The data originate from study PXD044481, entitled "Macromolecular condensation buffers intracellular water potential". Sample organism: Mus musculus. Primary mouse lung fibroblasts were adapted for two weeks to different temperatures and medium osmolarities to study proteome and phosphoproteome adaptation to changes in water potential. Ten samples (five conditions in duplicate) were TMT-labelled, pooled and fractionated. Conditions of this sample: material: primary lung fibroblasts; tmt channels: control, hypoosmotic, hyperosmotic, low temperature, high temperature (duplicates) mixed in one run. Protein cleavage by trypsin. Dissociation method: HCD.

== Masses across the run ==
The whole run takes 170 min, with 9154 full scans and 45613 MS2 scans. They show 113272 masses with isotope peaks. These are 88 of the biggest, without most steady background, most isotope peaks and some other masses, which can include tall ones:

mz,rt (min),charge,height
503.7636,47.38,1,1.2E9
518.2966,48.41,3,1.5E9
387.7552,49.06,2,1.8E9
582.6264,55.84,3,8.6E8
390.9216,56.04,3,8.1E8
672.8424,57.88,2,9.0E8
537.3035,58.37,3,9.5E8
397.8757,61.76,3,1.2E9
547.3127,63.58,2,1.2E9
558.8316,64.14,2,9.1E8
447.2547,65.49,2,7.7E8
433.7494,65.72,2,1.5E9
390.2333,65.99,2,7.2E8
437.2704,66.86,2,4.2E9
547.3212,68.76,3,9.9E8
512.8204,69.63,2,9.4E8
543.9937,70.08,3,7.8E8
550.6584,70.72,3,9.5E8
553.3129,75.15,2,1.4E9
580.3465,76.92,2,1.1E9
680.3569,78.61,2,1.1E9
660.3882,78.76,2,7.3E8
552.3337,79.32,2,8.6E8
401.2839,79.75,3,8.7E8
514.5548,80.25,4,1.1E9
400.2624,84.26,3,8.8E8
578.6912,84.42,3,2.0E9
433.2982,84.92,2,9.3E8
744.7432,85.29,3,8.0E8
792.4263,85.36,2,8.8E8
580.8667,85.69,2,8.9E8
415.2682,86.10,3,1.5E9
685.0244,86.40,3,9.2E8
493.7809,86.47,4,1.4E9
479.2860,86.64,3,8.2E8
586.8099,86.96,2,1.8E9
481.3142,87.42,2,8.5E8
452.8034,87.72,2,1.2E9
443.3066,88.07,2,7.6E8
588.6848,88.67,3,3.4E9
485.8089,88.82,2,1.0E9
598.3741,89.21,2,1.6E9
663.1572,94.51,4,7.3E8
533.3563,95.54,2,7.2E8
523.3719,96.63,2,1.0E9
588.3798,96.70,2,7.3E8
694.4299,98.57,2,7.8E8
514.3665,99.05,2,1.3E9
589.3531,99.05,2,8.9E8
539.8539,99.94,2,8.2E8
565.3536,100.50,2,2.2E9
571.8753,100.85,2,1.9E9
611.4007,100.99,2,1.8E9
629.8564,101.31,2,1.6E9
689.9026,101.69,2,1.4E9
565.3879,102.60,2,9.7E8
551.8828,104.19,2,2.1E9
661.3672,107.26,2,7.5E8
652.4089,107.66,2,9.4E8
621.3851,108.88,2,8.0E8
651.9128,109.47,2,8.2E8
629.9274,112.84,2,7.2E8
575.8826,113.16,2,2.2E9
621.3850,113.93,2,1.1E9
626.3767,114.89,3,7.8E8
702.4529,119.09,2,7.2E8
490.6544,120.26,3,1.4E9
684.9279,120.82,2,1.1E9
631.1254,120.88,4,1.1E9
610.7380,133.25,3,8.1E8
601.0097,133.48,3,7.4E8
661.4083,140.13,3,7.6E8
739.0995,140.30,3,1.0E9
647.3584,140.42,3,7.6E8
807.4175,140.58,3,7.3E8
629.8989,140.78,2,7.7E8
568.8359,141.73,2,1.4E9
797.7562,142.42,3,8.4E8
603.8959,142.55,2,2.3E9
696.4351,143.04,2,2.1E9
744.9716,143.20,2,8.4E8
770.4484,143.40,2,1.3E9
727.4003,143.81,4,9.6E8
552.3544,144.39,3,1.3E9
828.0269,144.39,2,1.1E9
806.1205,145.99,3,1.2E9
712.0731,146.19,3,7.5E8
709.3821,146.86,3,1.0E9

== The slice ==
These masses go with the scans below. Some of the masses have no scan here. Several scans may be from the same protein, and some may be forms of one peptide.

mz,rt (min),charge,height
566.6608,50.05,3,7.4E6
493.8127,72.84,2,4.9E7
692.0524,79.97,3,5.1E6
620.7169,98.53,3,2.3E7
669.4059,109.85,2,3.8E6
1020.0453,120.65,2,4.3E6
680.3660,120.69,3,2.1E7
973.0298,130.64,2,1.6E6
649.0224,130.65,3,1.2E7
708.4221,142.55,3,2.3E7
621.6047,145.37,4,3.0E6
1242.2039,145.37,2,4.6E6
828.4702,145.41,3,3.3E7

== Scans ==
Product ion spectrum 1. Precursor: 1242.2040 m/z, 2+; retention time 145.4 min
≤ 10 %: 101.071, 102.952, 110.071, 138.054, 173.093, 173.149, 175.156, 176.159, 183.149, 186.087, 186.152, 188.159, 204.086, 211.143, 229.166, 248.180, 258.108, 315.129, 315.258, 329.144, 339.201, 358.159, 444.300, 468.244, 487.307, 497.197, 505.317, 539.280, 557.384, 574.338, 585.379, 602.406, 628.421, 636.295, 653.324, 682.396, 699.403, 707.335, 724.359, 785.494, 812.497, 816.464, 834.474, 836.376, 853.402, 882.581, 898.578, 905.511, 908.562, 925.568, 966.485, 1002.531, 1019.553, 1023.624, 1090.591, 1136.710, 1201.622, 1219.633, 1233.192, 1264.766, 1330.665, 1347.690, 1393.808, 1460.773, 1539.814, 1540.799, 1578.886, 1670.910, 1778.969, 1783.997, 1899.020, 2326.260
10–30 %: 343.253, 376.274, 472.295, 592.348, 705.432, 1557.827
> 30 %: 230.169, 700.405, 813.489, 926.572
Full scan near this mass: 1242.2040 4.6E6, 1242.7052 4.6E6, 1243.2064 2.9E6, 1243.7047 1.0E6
Rank 1: [TMT6plex]-LELDILPLQEANAELSEK[TMT6plex]
Reliability: firm, 99%
Could also be: none
Annotated peaks:
101.07: imm. Q
183.15: internal-LP-CO
186.09: internal-AN
211.14: internal-LP
230.17: cleaved tag
258.11: internal-QE
315.13: internal-EAN
315.26: a1
329.14: internal-QEA
339.20: internal-PLQ
343.25: b1
358.16: internal-ELD
376.27: y1
444.30: a2
468.24: internal-PLQE
472.30: b2
487.31: y2-H2O
505.32: y2
539.28: internal-PLQEA
557.38: a3
574.34: y3-H2O
585.38: b3
592.35: y3
653.32: internal-PLQEAN
682.40: b4-H2O
700.41: b4
705.43: y4
785.49: a5
813.49: b5
816.46: y5-H2O
834.47: y5
898.58: a6
905.51: y6
908.56: b6-H2O
926.57: b6
1002.53: y7-NH3
1019.55: y7
1023.62: b7
1090.59: y8
1136.71: b8
1201.62: y9-H2O
1219.63: y9
1233.19: precursor-H2O^2+
1264.77: b9
1330.67: y10-NH3
1347.69: y10
1393.81: b10
1460.77: y11
1539.81: y12-H2O
1540.80: y12-NH3
1557.83: y12
1578.89: b12
1670.91: y13
1778.97: b14
1784.00: y14
1899.02: y15

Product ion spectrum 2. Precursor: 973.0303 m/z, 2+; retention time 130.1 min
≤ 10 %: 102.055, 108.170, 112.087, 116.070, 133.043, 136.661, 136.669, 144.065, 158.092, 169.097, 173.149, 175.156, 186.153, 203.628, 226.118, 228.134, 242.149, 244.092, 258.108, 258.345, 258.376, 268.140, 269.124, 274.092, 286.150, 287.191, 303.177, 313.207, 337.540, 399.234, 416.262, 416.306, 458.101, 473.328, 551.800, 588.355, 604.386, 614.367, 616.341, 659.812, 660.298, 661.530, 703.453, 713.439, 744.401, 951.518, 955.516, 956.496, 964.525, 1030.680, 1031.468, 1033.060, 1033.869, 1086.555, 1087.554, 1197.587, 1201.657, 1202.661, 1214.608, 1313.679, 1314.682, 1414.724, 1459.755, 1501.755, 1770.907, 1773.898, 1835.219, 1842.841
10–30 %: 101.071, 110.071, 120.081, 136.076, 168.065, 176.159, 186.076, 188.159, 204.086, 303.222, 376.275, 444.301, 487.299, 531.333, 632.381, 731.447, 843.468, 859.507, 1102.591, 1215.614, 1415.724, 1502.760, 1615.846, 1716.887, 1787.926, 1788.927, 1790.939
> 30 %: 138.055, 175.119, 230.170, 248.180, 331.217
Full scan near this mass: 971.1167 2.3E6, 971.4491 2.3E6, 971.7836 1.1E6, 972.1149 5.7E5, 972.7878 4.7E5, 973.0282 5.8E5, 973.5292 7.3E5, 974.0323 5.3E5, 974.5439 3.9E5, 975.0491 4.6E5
Rank 1: [TMT6plex]-TLSTVQNEVQEALQR
Reliability: firm, 99%
Could also be: none
Annotated peaks:
101.07: imm. Q
102.06: imm. E
112.09: imm. R-NH3
158.09: y1-NH3
175.12: y1
230.17: cleaved tag
286.15: y2-NH3
303.18: y2
303.22: a1
331.22: b1
399.23: y3-NH3
416.26: y3
416.31: a2
444.30: b2
487.30: y4
531.33: b3
604.39: a4
614.37: b4-H2O
616.34: y5
632.38: b4
703.45: a5
713.44: b5-H2O
731.45: b5
744.40: y6
843.47: y7
859.51: b6
964.53: precursor-NH3^2+
1086.56: y9
1087.55: y9 13C
1102.59: b8
1197.59: y10-NH3
1201.66: b9
1202.66: b9 13C
1214.61: y10
1313.68: y11
1314.68: y11 13C
1414.72: y12
1501.76: y13

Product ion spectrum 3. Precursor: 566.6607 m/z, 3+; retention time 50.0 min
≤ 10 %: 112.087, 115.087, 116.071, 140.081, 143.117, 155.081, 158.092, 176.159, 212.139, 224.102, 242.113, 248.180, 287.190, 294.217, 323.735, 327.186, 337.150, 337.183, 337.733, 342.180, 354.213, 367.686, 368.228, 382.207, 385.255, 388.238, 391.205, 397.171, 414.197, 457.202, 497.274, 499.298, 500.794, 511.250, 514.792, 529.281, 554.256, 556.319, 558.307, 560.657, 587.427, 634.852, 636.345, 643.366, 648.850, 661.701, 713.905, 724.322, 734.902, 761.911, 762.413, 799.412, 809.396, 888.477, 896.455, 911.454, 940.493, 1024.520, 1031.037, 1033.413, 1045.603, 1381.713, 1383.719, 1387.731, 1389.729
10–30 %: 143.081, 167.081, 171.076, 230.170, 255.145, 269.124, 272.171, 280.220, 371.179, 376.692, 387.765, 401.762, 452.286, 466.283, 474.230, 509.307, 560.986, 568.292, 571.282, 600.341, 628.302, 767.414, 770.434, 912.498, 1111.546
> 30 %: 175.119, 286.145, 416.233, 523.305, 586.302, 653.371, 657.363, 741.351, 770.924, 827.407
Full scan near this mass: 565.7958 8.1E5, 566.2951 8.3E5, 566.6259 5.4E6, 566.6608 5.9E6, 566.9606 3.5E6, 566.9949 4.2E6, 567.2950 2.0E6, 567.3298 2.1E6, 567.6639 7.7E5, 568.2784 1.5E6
Rank 1: [TMT6plex]-K[TMT6plex]SQENPGNLPR
Reliability: firm, 99%
Could also be: none
Annotated peaks:
112.09: imm. R-NH3
158.09: y1-NH3
175.12: y1
230.17: cleaved tag
255.15: y2-NH3
269.12: internal-NPG
272.17: y2
294.22: b1^2+
327.19: y6^2+
337.73: b2^2+
368.23: y3-NH3
382.21: internal-PGNL
385.26: y3
401.76: b3^2+
466.28: b4^2+
499.30: y4
514.79: b5-NH3^2+
523.31: b5^2+
556.32: y5
560.66: precursor-H2O^3+
560.99: precursor-NH3^3+
587.43: b1
600.34: b7^2+
636.35: y6-NH3
648.85: b8-NH3^2+
653.37: y6
657.36: b8^2+
713.91: b9^2+
767.41: y7
896.46: y8
1024.52: y9
1045.60: b5
1111.55: y10

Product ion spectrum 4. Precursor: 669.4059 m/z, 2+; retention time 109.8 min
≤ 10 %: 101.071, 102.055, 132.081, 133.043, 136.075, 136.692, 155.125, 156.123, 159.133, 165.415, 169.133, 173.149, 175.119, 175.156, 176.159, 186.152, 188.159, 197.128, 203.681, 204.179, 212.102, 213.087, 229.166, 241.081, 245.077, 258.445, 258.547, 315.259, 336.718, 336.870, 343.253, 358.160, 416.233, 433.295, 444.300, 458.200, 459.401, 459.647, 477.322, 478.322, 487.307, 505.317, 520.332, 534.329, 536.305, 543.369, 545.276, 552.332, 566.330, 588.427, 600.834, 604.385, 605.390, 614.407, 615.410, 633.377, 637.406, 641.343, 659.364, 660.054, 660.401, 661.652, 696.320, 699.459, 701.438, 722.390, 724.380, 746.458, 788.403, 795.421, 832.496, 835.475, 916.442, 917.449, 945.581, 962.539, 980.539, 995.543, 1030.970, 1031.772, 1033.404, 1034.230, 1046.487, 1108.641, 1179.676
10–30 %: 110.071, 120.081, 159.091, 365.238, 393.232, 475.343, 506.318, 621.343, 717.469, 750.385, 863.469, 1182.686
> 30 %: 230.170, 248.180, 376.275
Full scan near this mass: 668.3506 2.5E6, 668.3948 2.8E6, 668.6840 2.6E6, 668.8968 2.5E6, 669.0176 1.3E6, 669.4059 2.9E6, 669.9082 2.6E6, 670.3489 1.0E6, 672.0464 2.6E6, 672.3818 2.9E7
Rank 1: [TMT6plex]-YLDEIVK[TMT6plex]
Reliability: firm, 99%
Could also be: none
Annotated peaks:
102.06: imm. E
136.08: imm. Y
230.17: cleaved tag
358.16: internal-LDE
365.24: a1
376.28: y1
393.23: b1
475.34: y2
478.32: a2
506.32: b2
588.43: y3
621.34: b3
660.40: precursor-H2O^2+
699.46: y4-H2O
717.47: y4
722.39: a4
750.39: b4
832.50: y5
835.48: a5
863.47: b5
945.58: y6
962.54: b6
Likely co-fragmented peptide: [TMT6plex]-GEELEEEWAPVEK[TMT6plex] (3+, m/z 668.35): b2 416.23, y2 505.32, b3 545.28, y3 604.39, y4 701.44, b6 916.44

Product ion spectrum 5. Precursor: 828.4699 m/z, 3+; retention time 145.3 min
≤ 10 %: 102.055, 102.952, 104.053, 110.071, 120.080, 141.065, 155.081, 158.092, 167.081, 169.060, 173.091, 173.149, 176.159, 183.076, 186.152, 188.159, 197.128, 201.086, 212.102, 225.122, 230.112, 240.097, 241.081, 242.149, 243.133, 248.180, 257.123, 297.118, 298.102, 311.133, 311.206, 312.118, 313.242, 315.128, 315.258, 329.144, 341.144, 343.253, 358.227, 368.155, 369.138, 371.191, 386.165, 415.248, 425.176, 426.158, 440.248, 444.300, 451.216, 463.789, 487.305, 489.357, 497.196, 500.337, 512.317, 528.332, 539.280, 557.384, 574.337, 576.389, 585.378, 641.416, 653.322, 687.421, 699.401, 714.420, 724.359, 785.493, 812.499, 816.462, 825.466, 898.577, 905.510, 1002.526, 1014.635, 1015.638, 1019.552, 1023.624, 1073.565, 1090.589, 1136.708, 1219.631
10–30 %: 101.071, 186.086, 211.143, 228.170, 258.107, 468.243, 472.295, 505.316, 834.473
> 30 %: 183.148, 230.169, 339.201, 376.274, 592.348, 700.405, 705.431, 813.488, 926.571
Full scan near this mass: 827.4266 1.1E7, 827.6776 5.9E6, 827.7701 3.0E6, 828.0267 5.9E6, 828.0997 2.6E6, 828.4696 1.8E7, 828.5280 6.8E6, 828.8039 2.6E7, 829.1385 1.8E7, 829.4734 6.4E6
Same neutral mass as scan 1, in a different charge state and at about the same time. Shared peaks include that scan's y2, y3, y4, y5, y6, y7, y8 and y9.
Rank 1: [TMT6plex]-LELDILPLQEANAELSEK[TMT6plex]
Reliability: firm, 99%
Could also be: none
Annotated peaks:
101.07: imm. Q
102.06: imm. E
158.09: internal-AN-CO
173.09: internal-EA-CO
183.08: internal-EA-H2O
183.15: internal-LP-CO
186.09: internal-AN
201.09: internal-EA
211.14: internal-LP
225.12: internal-EL-H2O
230.11: internal-QE-CO
230.17: cleaved tag
240.10: internal-QE-H2O
242.15: internal-LQ
243.13: internal-EL
257.12: internal-ANA
258.11: internal-QE
297.12: internal-EAN-H2O
311.13: internal-QEA-H2O
315.13: internal-EAN
315.26: a1
329.14: internal-QEA
339.20: internal-PLQ
343.25: b1
371.19: internal-LQE
376.27: y1
386.17: internal-EANA
444.30: a2
468.24: internal-PLQE
472.30: b2
487.31: y2-H2O
505.32: y2
539.28: internal-PLQEA
557.38: a3
574.34: y3-H2O
585.38: b3
592.35: y3
653.32: internal-PLQEAN
687.42: y4-H2O
700.41: b4
705.43: y4
785.49: a5
813.49: b5
816.46: y5-H2O
834.47: y5
898.58: a6
905.51: y6
926.57: b6
1002.53: y7-NH3
1019.55: y7
1023.62: b7
1073.57: y8-NH3
1090.59: y8
1136.71: b8
1219.63: y9
Likely co-fragmented peptide: [TMT6plex]-QGLLPVLESLK[TMT6plex] (2+, m/z 828.03): b2 415.25, y2 489.36, b3 528.33, y3 576.39, b4 641.42, y7 1014.64

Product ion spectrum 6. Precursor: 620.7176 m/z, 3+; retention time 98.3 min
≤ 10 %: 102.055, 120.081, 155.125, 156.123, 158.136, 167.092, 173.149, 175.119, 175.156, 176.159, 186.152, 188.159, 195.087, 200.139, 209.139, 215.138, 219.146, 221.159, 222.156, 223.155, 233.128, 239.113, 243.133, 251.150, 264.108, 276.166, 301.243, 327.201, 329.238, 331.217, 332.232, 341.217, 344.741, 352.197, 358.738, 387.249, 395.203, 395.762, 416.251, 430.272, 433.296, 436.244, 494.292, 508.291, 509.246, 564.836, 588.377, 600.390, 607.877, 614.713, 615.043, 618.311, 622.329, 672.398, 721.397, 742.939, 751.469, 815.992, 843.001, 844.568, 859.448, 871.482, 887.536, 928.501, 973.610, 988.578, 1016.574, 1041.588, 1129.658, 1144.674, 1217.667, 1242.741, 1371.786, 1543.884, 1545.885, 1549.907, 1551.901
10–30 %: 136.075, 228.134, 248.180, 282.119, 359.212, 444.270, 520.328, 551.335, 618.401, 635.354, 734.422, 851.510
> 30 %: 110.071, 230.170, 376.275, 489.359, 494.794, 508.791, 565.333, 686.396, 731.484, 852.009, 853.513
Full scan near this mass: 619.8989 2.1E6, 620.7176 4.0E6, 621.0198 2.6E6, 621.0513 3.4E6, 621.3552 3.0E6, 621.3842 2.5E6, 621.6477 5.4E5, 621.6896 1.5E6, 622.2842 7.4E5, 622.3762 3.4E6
Rank 1: [TMT6plex]-EK[TMT6plex]GNEILELK[TMT6plex]
Reliability: firm, 99%
Could also be: none
Annotated peaks:
102.06: imm. E
215.14: internal-EI-CO
230.17: cleaved tag
243.13: internal-EI
331.22: a1
358.74: b2^2+
359.21: b1
376.28: y1
387.25: b3^2+
444.27: b4^2+
489.36: y2
508.79: b5^2+
565.33: b6^2+
600.39: y3-H2O
614.71: precursor-H2O^3+
615.04: precursor-NH3^3+
618.40: y3
686.40: b8^2+
731.48: y4
734.42: b9-NH3^2+
742.94: b9^2+
751.47: y9^2+
844.57: y5
887.54: b4
973.61: y6
988.58: a5
1016.57: b5
1129.66: b6
1144.67: y8
1242.74: b7
1371.79: b8

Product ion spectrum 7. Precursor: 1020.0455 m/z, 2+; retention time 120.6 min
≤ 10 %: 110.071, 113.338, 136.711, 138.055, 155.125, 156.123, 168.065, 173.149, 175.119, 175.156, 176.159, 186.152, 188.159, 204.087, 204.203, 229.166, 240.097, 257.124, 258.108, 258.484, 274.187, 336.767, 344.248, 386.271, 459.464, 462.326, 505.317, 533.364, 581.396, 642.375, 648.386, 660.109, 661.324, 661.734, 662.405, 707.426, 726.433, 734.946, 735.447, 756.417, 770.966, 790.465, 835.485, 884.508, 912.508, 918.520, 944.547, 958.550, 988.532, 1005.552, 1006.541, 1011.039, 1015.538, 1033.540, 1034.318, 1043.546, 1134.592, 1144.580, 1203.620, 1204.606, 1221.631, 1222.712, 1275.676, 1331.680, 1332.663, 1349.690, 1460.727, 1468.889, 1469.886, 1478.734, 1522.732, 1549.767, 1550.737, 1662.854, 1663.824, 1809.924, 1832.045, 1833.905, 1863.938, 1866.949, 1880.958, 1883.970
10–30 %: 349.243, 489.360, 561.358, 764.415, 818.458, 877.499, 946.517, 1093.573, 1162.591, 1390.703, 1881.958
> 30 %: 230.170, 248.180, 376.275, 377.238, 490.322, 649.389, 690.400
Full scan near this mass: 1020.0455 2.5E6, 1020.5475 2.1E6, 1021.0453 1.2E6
Rank 1: [TMT6plex]-FLAEQQSEIDC[Carbamidomethyl]LK[TMT6plex]
Reliability: firm, 99%
Could also be: none
Annotated peaks:
230.17: cleaved tag
240.10: internal-EQ-H2O
257.12: internal-QQ
258.11: internal-EQ
349.24: a1
376.28: y1
377.24: b1
462.33: a2
489.36: y2
490.32: b2
533.36: a3
561.36: b3
649.39: y3
662.41: a4
690.40: b4
764.42: y4
790.47: a5
818.46: b5
877.50: y5
918.52: a6
946.52: b6
988.53: y6-H2O
1005.55: a7
1006.54: y6
1011.04: precursor-H2O^2+
1015.54: b7-H2O
1033.54: b7
1093.57: y7
1134.59: a8
1144.58: b8-H2O
1162.59: b8
1203.62: y8-H2O
1204.61: y8-NH3
1221.63: y8
1275.68: b9
1331.68: y9-H2O
1332.66: y9-NH3
1349.69: y9
1390.70: b10
1460.73: y10-H2O
1478.73: y10
1522.73: a11
1549.77: y11
1550.74: b11
1662.85: y12
1663.82: b12

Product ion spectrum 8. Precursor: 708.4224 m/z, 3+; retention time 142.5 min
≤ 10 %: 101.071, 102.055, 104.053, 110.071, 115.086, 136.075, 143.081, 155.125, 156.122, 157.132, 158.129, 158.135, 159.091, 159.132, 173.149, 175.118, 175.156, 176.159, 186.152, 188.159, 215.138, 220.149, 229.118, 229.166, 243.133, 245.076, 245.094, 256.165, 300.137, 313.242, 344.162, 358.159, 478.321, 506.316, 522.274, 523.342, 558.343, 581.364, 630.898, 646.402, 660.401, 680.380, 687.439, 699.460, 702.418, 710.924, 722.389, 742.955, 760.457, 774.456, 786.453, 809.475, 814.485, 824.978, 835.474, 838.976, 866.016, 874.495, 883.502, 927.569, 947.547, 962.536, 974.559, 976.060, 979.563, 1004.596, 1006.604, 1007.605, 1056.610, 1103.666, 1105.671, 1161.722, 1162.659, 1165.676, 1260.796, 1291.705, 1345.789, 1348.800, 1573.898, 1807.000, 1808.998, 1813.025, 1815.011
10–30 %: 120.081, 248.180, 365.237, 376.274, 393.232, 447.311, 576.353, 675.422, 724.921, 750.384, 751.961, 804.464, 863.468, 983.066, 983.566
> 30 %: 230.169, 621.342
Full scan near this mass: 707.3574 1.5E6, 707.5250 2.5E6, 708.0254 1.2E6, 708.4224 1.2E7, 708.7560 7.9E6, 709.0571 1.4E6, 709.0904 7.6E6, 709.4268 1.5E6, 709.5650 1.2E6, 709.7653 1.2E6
Compared with scan 4, this peptide measures about 785.45 Da heavier. Recurring here: scan 4's b1, b2, b3, b4, b5, b6 and y1. Moved by the same mass: scan 4's y2 to 1260.80 (y7 here).
Rank 1: [TMT6plex]-YLDEIVK[TMT6plex]EVEAK[TMT6plex]
Reliability: firm, 99%
Could also be: none
Annotated peaks:
102.06: imm. E
136.08: imm. Y
215.14: internal-EI-CO
229.12: internal-LD
230.17: cleaved tag
243.13: internal-EI
245.08: internal-DE
358.16: internal-LDE
365.24: a1
376.27: y1
393.23: b1
447.31: y2
478.32: a2
506.32: b2
558.34: y3-H2O
576.35: y3
581.36: y6^2+
621.34: b3
630.90: y7^2+
660.40: b7^2+
675.42: y4
687.44: y8^2+
699.46: internal-EIVK[TMT6plex]
702.42: precursor-H2O^3+
722.39: a4
724.92: b8^2+
742.96: y9-H2O^2+
750.38: b4
751.96: y9^2+
774.46: b9^2+
786.45: y5-H2O
804.46: y5
809.48: y10^2+
835.47: a5
838.98: b10^2+
863.47: b5
866.02: y11^2+
874.50: b11^2+
962.54: b6
1161.72: y6
1260.80: y7

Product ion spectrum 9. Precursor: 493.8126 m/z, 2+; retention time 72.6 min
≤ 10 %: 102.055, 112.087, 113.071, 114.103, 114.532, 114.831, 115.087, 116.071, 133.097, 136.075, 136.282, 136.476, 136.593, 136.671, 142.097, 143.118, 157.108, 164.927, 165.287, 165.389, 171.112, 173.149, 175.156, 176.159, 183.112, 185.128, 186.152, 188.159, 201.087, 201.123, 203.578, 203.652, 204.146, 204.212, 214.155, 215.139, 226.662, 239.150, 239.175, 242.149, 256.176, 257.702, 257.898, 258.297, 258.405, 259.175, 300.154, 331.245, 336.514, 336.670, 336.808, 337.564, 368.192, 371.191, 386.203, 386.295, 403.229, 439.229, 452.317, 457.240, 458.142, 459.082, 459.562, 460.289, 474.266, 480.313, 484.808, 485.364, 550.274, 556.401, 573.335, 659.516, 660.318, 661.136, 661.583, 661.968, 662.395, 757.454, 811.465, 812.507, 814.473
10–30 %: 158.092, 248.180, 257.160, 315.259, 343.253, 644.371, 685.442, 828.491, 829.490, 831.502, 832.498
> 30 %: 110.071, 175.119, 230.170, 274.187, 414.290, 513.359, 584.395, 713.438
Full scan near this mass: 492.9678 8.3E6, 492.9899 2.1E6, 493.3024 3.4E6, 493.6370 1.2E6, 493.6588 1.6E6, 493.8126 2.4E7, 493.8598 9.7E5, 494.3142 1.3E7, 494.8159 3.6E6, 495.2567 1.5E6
Rank 1: [TMT6plex]-LAVAEVR
Reliability: firm, 99%
Could also be: none
Annotated peaks:
102.06: imm. E
112.09: imm. R-NH3
143.12: internal-AV-CO
157.11: y1-H2O
158.09: y1-NH3
171.11: internal-AV
175.12: y1
201.09: internal-AE
230.17: cleaved tag
242.15: internal-AVA
256.18: y2-H2O
257.16: y2-NH3
274.19: y2
300.15: internal-VAE
315.26: a1
343.25: b1
371.19: internal-AVAE
386.20: y3-NH3
386.30: a2
403.23: y3
414.29: b2
457.24: y4-NH3
474.27: y4
484.81: precursor-H2O^2+
485.36: a3
513.36: b3
556.40: a4
573.34: y5
584.40: b4
644.37: y6
685.44: a5
713.44: b5
812.51: b6

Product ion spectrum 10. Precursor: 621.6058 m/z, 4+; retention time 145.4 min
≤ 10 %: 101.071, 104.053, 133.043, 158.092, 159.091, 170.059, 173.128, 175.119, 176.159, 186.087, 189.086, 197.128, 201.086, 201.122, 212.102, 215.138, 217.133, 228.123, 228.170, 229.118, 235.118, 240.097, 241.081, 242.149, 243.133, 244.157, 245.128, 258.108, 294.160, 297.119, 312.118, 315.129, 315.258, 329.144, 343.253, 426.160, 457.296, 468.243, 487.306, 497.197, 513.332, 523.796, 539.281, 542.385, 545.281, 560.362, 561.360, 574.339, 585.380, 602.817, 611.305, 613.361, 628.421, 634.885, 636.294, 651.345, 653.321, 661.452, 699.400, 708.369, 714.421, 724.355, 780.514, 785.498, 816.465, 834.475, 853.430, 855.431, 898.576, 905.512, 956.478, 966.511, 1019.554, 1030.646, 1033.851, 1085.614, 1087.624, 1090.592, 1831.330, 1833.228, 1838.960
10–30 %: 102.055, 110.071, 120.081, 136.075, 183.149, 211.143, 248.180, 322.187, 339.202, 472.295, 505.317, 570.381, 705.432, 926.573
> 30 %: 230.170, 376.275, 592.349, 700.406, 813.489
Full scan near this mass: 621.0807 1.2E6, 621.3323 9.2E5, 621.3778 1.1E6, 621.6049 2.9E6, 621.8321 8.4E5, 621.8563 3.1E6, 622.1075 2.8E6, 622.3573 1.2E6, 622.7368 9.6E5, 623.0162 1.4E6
The same neutral mass as scan 1, in a different charge state and at about the same time. The peaks in common include scan 1's y1, y2, y3, y4, y5, y6, y7 and y8.
Rank 1: [TMT6plex]-LELDILPLQEANAELSEK[TMT6plex]
Reliability: firm, 99%
Could also be: none
Annotated peaks:
101.07: imm. Q
102.06: imm. E
158.09: internal-AN-CO
173.13: internal-LS-CO
183.15: internal-LP-CO
186.09: internal-AN
201.09: internal-EA
201.12: internal-LS
211.14: internal-LP
215.14: internal-EL-CO
229.12: internal-LD
230.17: cleaved tag
240.10: internal-QE-H2O
242.15: internal-LQ
243.13: internal-EL
244.16: y2-H2O^2+
258.11: internal-QE
297.12: internal-EAN-H2O
315.13: internal-EAN
315.26: a1
329.14: internal-QEA
339.20: internal-PLQ
343.25: b1
376.28: y1
468.24: internal-PLQE
472.30: b2
487.31: y2-H2O
505.32: y2
539.28: internal-PLQEA
574.34: y3-H2O
585.38: b3
592.35: y3
653.32: internal-PLQEAN
700.41: b4
705.43: y4
785.50: a5
813.49: b5
816.47: y5-H2O
834.48: y5
898.58: a6
905.51: y6
926.57: b6
1019.55: y7
1090.59: y8

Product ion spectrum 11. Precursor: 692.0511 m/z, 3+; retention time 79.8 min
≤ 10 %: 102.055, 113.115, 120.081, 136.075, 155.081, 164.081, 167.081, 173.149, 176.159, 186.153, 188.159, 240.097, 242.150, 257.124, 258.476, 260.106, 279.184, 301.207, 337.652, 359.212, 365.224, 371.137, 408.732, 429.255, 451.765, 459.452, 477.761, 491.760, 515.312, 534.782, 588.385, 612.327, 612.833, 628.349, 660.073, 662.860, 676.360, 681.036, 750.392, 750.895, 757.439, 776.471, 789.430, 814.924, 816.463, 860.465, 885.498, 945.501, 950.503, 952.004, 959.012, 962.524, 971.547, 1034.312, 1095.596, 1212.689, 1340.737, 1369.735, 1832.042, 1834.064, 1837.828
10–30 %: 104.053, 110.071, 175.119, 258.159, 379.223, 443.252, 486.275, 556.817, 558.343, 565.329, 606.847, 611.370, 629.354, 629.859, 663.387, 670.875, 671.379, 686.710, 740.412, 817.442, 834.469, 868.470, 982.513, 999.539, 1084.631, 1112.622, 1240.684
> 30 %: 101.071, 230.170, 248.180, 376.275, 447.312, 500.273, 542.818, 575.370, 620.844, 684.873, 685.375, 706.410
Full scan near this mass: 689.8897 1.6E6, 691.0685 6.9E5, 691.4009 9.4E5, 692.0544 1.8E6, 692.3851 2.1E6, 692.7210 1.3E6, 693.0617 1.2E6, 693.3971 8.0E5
Rank 1: [TMT6plex]-ERLEQNLQQMQAK[TMT6plex]
Reliability: firm, 99%
Could also be: none
Annotated peaks:
101.07: imm. Q
102.06: imm. E
104.05: imm. M
230.17: cleaved tag
242.15: internal-LQ
257.12: internal-QQ
258.16: b2^2+
260.11: internal-QM
359.21: b1
376.28: y1
379.22: b4^2+
443.25: b5^2+
447.31: y2
491.76: b6-NH3^2+
500.27: b6^2+
515.31: b2
556.82: b7^2+
558.34: y3-NH3
575.37: y3
611.37: b3-NH3
612.33: b8-NH3^2+
612.83: b8-NH3^2+ 13C
620.84: b8^2+
676.36: b9-NH3^2+
684.87: b9^2+
685.38: b9^2+ 13C
706.41: y4
740.41: b4-NH3
750.39: b10^2+
750.90: b10^2+ 13C
757.44: b4
817.44: y5-NH3
834.47: y5
868.47: b5-NH3
885.50: b5
945.50: y6-NH3
962.52: y6
971.55: a6
982.51: b6-NH3
999.54: b6
1084.63: a7
1095.60: b7-NH3
1112.62: b7
1212.69: a8
1240.68: b8

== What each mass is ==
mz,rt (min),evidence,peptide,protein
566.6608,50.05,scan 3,[TMT6plex]-K[TMT6plex]SQENPGNLPR,Fam234a
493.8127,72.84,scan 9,[TMT6plex]-LAVAEVR,Tpr
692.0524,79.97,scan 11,[TMT6plex]-ERLEQNLQQMQAK[TMT6plex],Tpr
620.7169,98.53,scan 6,[TMT6plex]-EK[TMT6plex]GNEILELK[TMT6plex],Tpr
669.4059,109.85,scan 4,[TMT6plex]-YLDEIVK[TMT6plex],Tpr
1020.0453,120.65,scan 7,[TMT6plex]-FLAEQQSEIDC[Carbamidomethyl]LK[TMT6plex],Tpr
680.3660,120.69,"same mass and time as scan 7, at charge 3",[TMT6plex]-FLAEQQSEIDC[Carbamidomethyl]LK[TMT6plex],Tpr
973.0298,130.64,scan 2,[TMT6plex]-TLSTVQNEVQEALQR,Tpr
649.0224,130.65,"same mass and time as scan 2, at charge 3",[TMT6plex]-TLSTVQNEVQEALQR,Tpr
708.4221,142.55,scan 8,[TMT6plex]-YLDEIVK[TMT6plex]EVEAK[TMT6plex],Tpr
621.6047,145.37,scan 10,[TMT6plex]-LELDILPLQEANAELSEK[TMT6plex],Tpr
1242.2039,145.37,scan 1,[TMT6plex]-LELDILPLQEANAELSEK[TMT6plex],Tpr
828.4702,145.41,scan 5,[TMT6plex]-LELDILPLQEANAELSEK[TMT6plex],Tpr

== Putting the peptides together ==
- Scans 1, 2, 4, 5, 6, 7, 8, 9, 10 and 11: 8 peptides of Nucleoprotein TPR (Tpr, F6ZDS4). These scans cover residues 102-114, 288-297, 496-507, 848-854, 1113-1127, 1358-1370 and 1374-1391 of its 2431 residues.